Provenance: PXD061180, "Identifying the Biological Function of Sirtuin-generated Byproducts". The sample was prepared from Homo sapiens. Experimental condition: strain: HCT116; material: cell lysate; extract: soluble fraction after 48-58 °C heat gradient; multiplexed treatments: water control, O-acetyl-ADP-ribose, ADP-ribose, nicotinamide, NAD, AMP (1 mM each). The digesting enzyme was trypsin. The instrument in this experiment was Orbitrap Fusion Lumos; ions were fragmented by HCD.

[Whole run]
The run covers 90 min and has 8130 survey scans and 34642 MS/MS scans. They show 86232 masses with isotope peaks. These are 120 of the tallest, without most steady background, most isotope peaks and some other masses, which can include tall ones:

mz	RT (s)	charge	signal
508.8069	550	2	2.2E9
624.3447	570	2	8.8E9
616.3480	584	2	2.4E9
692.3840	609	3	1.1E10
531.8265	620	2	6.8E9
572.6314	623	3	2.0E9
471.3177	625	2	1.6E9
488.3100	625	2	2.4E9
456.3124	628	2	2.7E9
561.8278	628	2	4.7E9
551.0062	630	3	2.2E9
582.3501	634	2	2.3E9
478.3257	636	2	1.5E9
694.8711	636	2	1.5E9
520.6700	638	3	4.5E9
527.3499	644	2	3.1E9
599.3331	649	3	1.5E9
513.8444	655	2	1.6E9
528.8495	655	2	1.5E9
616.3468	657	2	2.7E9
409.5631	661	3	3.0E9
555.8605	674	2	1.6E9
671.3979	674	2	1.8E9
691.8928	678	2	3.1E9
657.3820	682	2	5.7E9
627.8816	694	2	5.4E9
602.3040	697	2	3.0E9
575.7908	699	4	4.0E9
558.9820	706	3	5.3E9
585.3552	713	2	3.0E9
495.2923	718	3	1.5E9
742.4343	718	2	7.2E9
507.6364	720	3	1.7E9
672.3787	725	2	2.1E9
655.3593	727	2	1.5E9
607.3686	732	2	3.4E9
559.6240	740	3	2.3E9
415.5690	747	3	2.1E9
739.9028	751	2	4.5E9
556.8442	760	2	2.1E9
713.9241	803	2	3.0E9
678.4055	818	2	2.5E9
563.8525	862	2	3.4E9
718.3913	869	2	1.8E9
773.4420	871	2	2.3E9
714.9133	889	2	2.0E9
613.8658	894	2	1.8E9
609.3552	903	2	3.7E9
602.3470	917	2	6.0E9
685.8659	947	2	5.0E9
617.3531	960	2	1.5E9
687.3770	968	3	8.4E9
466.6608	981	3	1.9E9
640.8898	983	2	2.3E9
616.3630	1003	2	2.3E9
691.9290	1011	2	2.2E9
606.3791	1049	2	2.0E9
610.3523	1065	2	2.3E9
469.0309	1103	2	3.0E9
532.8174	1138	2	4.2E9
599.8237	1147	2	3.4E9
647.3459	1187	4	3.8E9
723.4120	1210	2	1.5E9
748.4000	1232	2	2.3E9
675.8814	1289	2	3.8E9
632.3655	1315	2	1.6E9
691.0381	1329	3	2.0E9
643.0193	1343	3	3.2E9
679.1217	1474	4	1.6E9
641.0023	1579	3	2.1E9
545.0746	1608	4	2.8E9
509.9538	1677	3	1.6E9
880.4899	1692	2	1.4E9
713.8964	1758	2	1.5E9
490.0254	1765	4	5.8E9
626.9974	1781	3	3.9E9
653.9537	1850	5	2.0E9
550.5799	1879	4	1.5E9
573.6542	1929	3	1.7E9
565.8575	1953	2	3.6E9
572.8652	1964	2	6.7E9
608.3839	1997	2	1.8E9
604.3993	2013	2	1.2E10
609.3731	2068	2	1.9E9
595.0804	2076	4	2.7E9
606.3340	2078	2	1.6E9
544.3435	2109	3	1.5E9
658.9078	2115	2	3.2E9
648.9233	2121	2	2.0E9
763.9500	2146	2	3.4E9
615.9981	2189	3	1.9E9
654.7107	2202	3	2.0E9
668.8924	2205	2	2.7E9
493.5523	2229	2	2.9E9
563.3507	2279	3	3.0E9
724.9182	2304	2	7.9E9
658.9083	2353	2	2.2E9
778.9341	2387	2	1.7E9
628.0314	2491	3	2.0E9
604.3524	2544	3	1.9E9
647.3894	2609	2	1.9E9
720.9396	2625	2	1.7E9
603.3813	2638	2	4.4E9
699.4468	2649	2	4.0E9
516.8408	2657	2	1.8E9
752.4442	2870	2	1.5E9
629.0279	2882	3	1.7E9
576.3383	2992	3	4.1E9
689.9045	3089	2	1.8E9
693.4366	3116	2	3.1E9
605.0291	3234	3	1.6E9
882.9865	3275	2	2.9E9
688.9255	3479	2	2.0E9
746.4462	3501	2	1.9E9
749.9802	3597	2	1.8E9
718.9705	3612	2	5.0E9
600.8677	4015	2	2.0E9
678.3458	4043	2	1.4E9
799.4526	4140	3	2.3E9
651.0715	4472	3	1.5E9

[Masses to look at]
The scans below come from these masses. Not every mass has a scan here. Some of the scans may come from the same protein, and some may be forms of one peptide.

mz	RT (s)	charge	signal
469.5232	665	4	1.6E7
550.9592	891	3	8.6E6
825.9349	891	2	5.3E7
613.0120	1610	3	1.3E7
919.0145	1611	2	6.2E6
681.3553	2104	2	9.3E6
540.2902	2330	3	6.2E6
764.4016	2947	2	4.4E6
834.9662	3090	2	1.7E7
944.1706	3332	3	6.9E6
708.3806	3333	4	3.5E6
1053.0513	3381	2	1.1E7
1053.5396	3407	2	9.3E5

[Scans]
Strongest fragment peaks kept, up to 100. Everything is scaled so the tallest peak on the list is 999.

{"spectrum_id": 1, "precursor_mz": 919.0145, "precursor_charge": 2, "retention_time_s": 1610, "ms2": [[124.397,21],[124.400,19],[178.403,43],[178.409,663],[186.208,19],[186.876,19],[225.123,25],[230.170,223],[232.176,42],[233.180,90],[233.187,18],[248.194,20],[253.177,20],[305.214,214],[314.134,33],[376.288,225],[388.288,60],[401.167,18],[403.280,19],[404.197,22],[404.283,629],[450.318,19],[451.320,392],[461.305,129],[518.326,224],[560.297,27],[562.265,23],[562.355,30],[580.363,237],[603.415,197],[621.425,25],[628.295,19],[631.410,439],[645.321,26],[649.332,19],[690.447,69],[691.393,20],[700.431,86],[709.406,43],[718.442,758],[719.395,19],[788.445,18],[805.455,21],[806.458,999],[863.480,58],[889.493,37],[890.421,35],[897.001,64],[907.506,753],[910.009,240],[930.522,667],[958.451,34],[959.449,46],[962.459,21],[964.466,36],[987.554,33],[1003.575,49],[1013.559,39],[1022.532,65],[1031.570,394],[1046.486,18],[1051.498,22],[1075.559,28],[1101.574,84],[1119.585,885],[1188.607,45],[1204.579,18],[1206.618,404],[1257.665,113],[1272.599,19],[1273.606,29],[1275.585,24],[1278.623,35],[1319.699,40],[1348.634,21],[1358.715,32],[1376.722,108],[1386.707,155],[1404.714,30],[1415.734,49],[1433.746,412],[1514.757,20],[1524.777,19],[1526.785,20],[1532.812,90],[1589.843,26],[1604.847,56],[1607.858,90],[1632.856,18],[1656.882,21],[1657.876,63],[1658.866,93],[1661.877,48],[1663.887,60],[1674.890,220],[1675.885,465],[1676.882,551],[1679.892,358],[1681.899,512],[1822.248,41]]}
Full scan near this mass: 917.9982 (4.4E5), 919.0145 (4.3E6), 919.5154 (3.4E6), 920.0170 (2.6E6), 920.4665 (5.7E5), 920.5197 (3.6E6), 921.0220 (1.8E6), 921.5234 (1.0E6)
Ions assigned:
305.214: cleaved tag
314.134: int(PDT)
376.288: a1
401.167: int(SPDT)
404.283: b1
451.320: y1
461.305: b2
518.326: b3
560.297: y7^2
562.355: y2-H2O
580.363: y2
603.415: a4
631.410: b4
690.447: a5
691.393: y3-H2O
700.431: b5-H2O
709.406: y3
718.442: b5
788.445: y4-H2O
806.458: y4
889.493: y5-H2O
907.506: y5
910.009: p-H2O^2
930.522: b7
1003.575: a8
1013.559: b8-H2O
1022.532: y6
1031.570: b8
1101.574: y7-H2O
1119.585: y7
1188.607: y8-H2O
1206.618: y8
1257.665: b10
1319.699: y9
1358.715: y10-H2O
1376.722: y10
1386.707: b11
1415.734: y11-H2O
1433.746: y11
Possible sequences:
- (tmtpro)-VGGLSPDTPEEK(tmtpro) [firm]

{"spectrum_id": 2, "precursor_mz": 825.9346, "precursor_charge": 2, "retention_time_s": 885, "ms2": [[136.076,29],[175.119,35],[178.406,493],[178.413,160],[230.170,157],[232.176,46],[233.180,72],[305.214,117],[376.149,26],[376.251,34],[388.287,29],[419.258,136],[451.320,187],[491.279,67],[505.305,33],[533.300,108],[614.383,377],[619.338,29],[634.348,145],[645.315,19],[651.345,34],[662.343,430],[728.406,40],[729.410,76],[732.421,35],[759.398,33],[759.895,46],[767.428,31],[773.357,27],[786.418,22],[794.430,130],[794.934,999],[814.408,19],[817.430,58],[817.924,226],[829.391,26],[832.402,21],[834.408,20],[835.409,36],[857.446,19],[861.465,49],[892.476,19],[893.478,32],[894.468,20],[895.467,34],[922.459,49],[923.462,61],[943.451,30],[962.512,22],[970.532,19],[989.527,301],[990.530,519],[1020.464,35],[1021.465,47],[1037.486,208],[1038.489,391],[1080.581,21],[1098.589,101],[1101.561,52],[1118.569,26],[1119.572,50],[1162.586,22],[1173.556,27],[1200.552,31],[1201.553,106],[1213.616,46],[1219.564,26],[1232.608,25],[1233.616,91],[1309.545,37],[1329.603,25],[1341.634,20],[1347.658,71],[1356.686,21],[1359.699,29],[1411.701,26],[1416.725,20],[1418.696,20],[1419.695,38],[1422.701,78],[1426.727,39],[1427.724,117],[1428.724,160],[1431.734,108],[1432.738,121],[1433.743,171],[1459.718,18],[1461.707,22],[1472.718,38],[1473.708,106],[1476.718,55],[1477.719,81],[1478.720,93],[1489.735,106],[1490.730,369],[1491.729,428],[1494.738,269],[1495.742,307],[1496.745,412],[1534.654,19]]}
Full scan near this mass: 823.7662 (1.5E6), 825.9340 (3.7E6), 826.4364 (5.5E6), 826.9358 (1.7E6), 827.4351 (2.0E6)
Ions assigned:
136.076: Y immonium
305.214: cleaved tag
376.149: int(PYD)
419.258: b1
451.320: y1
505.305: a2
533.300: b2
614.383: y2
634.348: a3
645.315: b3-NH3
662.343: b3
729.410: y3
759.398: b4
892.476: y4
894.468: a5
922.459: b5
989.527: y5
1020.464: b6-NH3
1037.486: b6
1118.569: y6
1200.552: b7
1232.608: y7
Possible sequences:
- (tmtpro)-NNEPYDYK(tmtpro) [firm]

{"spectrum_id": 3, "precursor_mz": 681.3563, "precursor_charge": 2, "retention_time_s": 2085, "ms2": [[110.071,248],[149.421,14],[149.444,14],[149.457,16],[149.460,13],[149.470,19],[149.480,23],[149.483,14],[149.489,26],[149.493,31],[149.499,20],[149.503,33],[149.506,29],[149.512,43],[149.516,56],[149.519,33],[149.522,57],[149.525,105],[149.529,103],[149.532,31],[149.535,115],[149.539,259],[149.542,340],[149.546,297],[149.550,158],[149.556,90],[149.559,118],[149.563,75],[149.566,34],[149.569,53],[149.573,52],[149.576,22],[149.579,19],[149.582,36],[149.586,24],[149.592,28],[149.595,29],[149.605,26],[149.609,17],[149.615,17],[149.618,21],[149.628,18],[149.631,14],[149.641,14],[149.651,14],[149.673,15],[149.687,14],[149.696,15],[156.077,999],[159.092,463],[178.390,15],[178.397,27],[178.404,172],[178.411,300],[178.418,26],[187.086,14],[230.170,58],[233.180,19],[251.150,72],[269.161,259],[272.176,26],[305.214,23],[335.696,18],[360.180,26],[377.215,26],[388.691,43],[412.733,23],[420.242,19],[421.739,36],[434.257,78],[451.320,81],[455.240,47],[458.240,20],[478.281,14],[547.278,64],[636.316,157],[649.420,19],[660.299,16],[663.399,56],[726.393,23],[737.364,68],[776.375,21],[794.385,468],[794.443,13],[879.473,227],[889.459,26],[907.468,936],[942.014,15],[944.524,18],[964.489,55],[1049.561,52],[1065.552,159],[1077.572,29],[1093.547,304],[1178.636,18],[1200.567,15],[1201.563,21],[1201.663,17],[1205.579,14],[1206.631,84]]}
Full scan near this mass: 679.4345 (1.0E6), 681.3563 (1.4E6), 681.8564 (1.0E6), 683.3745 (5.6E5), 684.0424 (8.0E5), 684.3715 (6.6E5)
Ions assigned:
110.071: H immonium
156.077: y1
159.092: W immonium
251.150: y2-H2O
269.161: y2
305.214: cleaved tag
434.257: b1
455.240: y3
458.240: int(TGLW)
636.316: b3
726.393: y6
737.364: b4
776.375: b5-H2O
794.385: b5
879.473: a6
889.459: b6-H2O
907.468: b6
1065.552: a7
1093.547: b7
1178.636: a8
1206.631: b8
Possible sequences:
- (tmtpro)-ESDTGLWLH [firm]

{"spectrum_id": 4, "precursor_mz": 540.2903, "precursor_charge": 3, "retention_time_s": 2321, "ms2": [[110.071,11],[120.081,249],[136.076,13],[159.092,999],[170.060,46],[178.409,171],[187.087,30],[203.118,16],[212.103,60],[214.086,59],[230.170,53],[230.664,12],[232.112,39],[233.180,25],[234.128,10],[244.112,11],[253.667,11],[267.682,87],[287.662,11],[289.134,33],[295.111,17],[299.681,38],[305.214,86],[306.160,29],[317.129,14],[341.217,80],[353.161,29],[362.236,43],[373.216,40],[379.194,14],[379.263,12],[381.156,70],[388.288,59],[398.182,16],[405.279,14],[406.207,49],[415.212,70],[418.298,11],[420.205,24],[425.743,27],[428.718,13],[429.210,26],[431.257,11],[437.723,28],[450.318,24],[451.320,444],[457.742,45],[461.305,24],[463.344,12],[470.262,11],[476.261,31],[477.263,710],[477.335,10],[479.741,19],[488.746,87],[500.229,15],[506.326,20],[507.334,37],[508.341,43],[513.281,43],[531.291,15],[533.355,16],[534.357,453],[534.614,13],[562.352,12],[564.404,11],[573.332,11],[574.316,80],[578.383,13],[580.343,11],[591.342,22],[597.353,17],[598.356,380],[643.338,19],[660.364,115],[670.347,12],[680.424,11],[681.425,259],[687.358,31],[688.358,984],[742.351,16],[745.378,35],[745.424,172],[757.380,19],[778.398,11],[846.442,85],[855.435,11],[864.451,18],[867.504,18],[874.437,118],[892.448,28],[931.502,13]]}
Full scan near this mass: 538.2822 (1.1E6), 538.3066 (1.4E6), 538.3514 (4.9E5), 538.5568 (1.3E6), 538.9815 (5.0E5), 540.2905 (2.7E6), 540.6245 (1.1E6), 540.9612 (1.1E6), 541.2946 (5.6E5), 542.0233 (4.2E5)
Ions assigned:
120.081: F immonium
159.092: W immonium
212.103: int(PN)
267.682: y2-CH4SO^2
295.111: int(FM(ox))
299.681: y2^2
305.214: cleaved tag
341.217: y3-CH4SO^2
362.236: b1
373.216: y3^2
398.182: int(PNW)
451.320: y1
457.742: y4-NH3^2
477.263: b2
534.357: y2-CH4SO
534.614: p-NH3^3
574.316: b3
580.343: y2-H2O
598.356: y2
660.364: a4
670.347: b4-H2O
681.425: y3-CH4SO
688.358: b4
745.424: y3
846.442: a5
867.504: y4-CH4SO
874.437: b5
931.502: y4
Possible sequences:
- (tmtpro)-GDPNWFM(ox)K(tmtpro) [firm]

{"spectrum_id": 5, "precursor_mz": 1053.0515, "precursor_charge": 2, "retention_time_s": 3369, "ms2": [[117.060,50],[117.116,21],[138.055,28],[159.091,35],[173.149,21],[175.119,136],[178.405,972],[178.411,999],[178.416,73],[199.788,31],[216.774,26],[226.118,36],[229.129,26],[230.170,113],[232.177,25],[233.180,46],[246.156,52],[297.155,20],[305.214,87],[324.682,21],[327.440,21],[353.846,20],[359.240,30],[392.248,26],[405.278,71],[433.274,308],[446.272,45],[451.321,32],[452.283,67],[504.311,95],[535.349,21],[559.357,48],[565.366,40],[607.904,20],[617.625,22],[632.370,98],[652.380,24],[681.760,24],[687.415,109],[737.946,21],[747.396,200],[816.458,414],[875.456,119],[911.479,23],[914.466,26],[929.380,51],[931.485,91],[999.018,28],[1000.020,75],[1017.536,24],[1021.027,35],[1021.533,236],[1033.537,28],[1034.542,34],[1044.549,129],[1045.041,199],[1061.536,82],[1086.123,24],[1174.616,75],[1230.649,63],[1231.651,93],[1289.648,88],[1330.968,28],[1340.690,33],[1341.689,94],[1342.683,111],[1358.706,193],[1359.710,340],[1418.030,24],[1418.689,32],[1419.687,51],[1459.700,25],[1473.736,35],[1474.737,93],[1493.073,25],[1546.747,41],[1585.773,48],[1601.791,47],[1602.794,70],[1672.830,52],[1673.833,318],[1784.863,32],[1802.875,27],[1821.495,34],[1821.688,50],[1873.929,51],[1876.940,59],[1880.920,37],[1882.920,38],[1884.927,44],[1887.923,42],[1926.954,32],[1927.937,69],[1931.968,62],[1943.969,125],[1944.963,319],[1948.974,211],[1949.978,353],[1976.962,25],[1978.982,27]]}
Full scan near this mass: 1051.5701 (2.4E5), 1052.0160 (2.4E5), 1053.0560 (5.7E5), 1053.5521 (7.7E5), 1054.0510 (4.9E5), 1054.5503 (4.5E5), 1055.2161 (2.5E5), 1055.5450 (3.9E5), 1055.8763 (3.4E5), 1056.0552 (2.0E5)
Ions assigned:
159.091: W immonium
175.119: y1
229.129: y2-NH3
246.156: y2
305.214: cleaved tag
359.240: y3
405.278: a1
433.274: b1
446.272: y4
504.311: b2
559.357: y5
632.370: b3
687.415: y6
747.396: b4
816.458: y7
875.456: b5
914.466: y8-NH3
931.485: y8
1033.537: a6
1034.542: a6+i
1061.536: b6
1174.616: b7
1230.649: y10
1231.651: y10+i
1289.648: b8
1340.690: y11-H2O
1341.689: y11-NH3
1342.683: y11-NH3+i
1358.706: y11
1418.689: b9
1419.687: b9+i
1473.736: y12
1546.747: b10
1601.791: y13
1602.794: y13+i
1672.830: y14
Possible sequences:
- (tmtpro)-QAQDQWLDEQLSIAR [firm]

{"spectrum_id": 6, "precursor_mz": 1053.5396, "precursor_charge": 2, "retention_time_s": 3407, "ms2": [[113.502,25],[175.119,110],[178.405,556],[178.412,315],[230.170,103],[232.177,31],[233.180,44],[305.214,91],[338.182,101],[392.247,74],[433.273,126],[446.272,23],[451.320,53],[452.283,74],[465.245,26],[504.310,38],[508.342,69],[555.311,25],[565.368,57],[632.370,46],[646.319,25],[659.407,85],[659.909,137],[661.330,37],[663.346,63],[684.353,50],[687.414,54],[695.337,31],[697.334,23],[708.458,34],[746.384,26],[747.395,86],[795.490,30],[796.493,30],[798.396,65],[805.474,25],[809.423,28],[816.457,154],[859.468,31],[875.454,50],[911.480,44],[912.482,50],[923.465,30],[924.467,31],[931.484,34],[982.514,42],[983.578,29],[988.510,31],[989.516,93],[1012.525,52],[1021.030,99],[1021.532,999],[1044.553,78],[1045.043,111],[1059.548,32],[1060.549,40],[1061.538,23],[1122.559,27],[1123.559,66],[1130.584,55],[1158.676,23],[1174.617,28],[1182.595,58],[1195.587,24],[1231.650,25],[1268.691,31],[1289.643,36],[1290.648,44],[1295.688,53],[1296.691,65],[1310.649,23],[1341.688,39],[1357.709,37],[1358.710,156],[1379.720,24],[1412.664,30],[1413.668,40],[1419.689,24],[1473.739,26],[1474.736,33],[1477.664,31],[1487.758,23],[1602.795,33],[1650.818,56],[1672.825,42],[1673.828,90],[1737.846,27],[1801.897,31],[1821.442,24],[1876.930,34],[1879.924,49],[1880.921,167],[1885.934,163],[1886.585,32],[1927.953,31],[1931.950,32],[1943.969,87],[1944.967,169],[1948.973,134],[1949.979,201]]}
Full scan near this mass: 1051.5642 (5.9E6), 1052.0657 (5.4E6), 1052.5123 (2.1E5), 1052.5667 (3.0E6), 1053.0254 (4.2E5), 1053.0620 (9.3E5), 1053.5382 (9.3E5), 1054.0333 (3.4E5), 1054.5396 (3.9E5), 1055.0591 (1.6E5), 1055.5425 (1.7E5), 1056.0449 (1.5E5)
Ions assigned:
175.119: y1
305.214: cleaved tag
433.273: b1
446.272: y4
504.310: b2
632.370: b3
687.414: y6
747.395: b4
816.457: y7
875.454: b5
931.484: y8
1061.538: b6
1174.617: b7
1289.643: b8
1290.648: b8+i
1341.688: y11-NH3
1358.710: y11
1473.739: y12
1474.736: y12+i
1672.825: y14
1673.828: y14+i
Possible sequences:
- (tmtpro)-QAQDQWLDEQLSIAR with an M+1 precursor [good]

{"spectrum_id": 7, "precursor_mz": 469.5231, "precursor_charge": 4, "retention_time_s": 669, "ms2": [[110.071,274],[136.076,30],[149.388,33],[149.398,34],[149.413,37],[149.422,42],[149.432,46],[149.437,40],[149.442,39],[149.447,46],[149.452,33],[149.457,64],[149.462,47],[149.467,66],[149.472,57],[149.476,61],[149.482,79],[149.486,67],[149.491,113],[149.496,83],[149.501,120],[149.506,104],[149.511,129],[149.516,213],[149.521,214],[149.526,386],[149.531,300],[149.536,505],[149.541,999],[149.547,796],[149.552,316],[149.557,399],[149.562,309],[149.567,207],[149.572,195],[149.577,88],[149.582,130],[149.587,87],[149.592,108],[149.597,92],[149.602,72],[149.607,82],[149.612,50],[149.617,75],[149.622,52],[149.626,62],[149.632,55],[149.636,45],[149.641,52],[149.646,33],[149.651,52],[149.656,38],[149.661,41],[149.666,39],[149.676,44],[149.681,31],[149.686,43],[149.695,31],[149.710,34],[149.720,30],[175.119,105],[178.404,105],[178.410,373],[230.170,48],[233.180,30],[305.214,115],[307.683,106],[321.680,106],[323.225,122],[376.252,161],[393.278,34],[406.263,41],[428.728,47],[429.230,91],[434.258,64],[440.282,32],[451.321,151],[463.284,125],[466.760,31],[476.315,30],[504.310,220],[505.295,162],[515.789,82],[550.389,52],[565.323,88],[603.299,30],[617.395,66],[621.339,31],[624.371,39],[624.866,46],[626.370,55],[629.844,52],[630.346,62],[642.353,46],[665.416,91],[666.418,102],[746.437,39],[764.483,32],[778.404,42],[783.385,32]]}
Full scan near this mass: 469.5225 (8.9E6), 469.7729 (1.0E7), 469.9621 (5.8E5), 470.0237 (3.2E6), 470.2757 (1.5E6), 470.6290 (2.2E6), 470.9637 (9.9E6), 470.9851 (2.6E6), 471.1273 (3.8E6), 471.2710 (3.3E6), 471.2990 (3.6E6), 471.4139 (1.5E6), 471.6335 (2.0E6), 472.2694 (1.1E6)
Ions assigned: no assignments
Possible sequences: unidentified

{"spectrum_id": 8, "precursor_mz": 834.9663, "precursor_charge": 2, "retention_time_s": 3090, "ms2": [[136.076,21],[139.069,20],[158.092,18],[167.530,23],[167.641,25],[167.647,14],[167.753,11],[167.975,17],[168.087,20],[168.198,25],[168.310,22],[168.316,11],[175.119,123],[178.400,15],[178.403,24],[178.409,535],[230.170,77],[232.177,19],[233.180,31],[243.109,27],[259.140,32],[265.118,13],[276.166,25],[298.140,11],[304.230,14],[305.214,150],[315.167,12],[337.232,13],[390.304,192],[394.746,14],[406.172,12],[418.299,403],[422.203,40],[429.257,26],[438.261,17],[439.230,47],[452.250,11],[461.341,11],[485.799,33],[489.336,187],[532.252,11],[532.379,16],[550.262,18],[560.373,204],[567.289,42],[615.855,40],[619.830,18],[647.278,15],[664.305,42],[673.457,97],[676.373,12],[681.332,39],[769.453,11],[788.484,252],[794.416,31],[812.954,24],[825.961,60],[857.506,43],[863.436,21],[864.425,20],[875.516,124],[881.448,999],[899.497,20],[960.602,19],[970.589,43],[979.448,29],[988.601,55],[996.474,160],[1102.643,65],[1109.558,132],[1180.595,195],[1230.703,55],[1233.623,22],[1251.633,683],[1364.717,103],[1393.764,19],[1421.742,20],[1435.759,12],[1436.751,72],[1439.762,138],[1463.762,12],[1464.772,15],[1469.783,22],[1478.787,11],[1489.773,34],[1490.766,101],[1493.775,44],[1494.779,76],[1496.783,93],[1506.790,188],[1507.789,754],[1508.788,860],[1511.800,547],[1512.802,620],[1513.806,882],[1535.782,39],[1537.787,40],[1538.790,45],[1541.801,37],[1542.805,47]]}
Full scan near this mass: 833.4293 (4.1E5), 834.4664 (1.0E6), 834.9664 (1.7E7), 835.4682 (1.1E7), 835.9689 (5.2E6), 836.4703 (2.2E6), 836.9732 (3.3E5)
Ions assigned:
136.076: Y immonium
158.092: y1-NH3
175.119: y1
243.109: int(NQ)
259.140: y2-NH3
265.118: int(YT)
276.166: y2
305.214: cleaved tag
315.167: int(SLN)
390.304: a1
406.172: int(NQY)
418.299: b1
422.203: y3-NH3
439.230: y3
461.341: a2
489.336: b2
532.379: a3
550.262: y4-NH3
560.373: b3
567.289: y4
664.305: y5-NH3
673.457: b4
681.332: y5
788.484: b5
794.416: y6
825.961: p-H2O^2
857.506: b6-H2O
863.436: y7-H2O
864.425: y7-NH3
875.516: b6
881.448: y7
960.602: a7
970.589: b7-H2O
979.448: y8-NH3
988.601: b7
996.474: y8
1102.643: b8
1109.558: y9
1180.595: y10
1230.703: b9
1233.623: y11-H2O
1251.633: y11
1393.764: b10
Possible sequences:
- (tmtpro)-IAAIDSLNQYTR [firm]

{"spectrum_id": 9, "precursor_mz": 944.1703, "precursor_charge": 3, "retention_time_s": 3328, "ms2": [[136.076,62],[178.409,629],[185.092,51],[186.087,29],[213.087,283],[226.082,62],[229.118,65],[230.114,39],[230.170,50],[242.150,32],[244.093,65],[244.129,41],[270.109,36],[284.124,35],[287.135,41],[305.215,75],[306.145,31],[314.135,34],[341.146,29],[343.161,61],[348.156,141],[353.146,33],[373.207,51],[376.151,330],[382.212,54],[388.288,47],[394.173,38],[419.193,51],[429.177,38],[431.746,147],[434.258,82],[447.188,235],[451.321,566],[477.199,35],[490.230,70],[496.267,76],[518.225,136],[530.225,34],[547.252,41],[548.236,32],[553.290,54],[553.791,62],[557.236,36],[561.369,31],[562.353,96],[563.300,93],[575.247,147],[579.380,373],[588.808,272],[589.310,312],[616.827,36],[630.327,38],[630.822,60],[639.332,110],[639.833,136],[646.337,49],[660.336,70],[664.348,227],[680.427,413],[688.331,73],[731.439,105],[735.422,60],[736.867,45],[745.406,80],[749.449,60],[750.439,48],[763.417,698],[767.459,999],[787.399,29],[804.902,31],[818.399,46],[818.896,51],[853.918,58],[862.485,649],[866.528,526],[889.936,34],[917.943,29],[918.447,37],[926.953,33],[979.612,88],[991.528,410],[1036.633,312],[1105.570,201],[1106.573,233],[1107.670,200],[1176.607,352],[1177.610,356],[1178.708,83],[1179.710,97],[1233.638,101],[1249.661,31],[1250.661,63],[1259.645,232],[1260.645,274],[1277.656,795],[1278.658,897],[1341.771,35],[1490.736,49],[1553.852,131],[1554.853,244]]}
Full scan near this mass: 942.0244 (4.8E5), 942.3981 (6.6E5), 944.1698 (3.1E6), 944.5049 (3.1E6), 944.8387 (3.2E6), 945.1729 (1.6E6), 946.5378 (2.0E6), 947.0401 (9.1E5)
Ions assigned:
136.076: Y immonium
185.092: int(PD-CO)
186.087: int(NA)
213.087: int(PD)
226.082: int(EN-H2O)
229.118: int(VE)
230.114: int(TQ)
242.150: int(AGL)
244.093: int(EN)
287.135: int(NAT)
305.215: cleaved tag
306.145: int(YAA)
314.135: int(TPD)
343.161: int(VEN)
376.151: int(PDY)
434.258: b1
447.188: int(PDYA)
451.321: y1
477.199: int(TPDY)
518.225: int(PDYAA)
561.369: y2-H2O
562.353: y2-NH3
563.300: b2
575.247: int(PDYAAG)
579.380: y2
646.337: b3-H2O
664.348: b3
680.427: y3
735.422: a4
745.406: b4-H2O
749.449: y4-H2O
750.439: y4-NH3
763.417: b4
767.459: y4
862.485: b5
866.528: y5
979.612: y6
991.528: b6
1036.633: y7
1105.570: b7
1106.573: b7+i
1107.670: y8
1176.607: b8
1177.610: b8+i
1178.708: y9
1179.710: y9+i
1249.661: a9
1259.645: b9-H2O
1260.645: b9-H2O+i
1277.656: b9
1278.658: b9+i
1341.771: y10
1553.852: y12
1554.853: y12+i
Possible sequences:
- (tmtpro)-EETVVENATPDYAAGLVSTQK(tmtpro) [firm]

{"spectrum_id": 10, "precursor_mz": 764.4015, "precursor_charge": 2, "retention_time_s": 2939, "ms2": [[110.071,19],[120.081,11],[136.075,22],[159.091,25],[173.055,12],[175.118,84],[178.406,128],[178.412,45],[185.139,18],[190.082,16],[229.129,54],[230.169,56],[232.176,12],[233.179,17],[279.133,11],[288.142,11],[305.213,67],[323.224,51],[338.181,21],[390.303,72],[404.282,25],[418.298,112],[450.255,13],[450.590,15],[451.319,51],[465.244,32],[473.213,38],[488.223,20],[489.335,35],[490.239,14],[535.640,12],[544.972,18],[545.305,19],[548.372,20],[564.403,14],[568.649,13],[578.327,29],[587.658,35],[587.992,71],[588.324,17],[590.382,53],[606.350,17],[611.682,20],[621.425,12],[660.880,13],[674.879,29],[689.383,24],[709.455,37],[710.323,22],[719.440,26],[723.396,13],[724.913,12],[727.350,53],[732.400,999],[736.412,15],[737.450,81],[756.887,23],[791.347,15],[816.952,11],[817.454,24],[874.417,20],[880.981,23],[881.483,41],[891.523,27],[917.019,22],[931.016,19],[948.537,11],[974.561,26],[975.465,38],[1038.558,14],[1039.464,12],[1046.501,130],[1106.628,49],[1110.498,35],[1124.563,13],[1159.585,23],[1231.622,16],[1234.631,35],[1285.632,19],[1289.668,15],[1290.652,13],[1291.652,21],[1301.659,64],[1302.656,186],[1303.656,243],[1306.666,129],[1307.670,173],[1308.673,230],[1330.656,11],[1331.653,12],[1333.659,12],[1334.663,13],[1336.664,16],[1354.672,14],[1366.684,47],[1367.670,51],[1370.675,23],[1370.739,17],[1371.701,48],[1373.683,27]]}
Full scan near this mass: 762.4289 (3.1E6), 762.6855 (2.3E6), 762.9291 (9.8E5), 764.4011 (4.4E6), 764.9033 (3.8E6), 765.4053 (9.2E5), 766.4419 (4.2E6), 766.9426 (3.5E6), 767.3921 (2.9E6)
Ions assigned:
120.081: F immonium
159.091: W immonium
175.118: y1
305.213: cleaved tag
390.303: a1
418.298: b1
473.213: y3-NH3
489.335: b2
490.239: y3
590.382: b3
709.455: a4
719.440: b4-H2O
727.350: y6-CH4SO
732.400: p-CH4SO^2
737.450: b4
791.347: y6
874.417: y7-CH4SO
891.523: b6
974.561: b7-CH4SO
975.465: y8-CH4SO
1038.558: b7
1039.464: y8
1046.501: y9-CH4SO
1110.498: y9
Possible sequences:
- (tmtpro)-IATFPGM(ox)WER [good]

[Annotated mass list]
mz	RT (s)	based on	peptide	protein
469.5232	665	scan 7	not assigned	-
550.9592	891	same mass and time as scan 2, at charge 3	(tmtpro)-NNEPYDYK(tmtpro)	KYAT3
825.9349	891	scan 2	(tmtpro)-NNEPYDYK(tmtpro)	KYAT3
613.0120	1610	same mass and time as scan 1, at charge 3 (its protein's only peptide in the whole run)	(tmtpro)-VGGLSPDTPEEK(tmtpro)	HNRNPD (rests on one peptide)
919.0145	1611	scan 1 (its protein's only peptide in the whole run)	(tmtpro)-VGGLSPDTPEEK(tmtpro)	HNRNPD (rests on one peptide)
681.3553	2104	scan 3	(tmtpro)-ESDTGLWLH	NELFA
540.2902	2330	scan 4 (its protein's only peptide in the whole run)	(tmtpro)-GDPNWFM(ox)K(tmtpro)	TAGLN (rests on one peptide)
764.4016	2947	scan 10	(tmtpro)-IATFPGM(ox)WER	KYAT3
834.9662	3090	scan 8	(tmtpro)-IAAIDSLNQYTR	KYAT3
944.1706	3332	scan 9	(tmtpro)-EETVVENATPDYAAGLVSTQK(tmtpro)	NELFA
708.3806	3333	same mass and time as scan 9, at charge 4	(tmtpro)-EETVVENATPDYAAGLVSTQK(tmtpro)	NELFA
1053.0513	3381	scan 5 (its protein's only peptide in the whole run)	(tmtpro)-QAQDQWLDEQLSIAR	CPPED1 (rests on one peptide)
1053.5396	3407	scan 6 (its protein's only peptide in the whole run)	(tmtpro)-QAQDQWLDEQLSIAR with an M+1 precursor	CPPED1 (rests on one peptide)

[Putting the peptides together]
- Scans 2, 8 and 10: 3 peptides of Kynurenine--oxoglutarate transaminase 3 (KYAT3, Q6YP21). These scans cover residues 88-99, 262-271 and 389-396 of its 454 residues.
- Scans 3 and 9: 2 peptides of Negative elongation factor A (NELFA, Q9H3P2). These scans cover residues 6-14 and 289-309 of its 528 residues.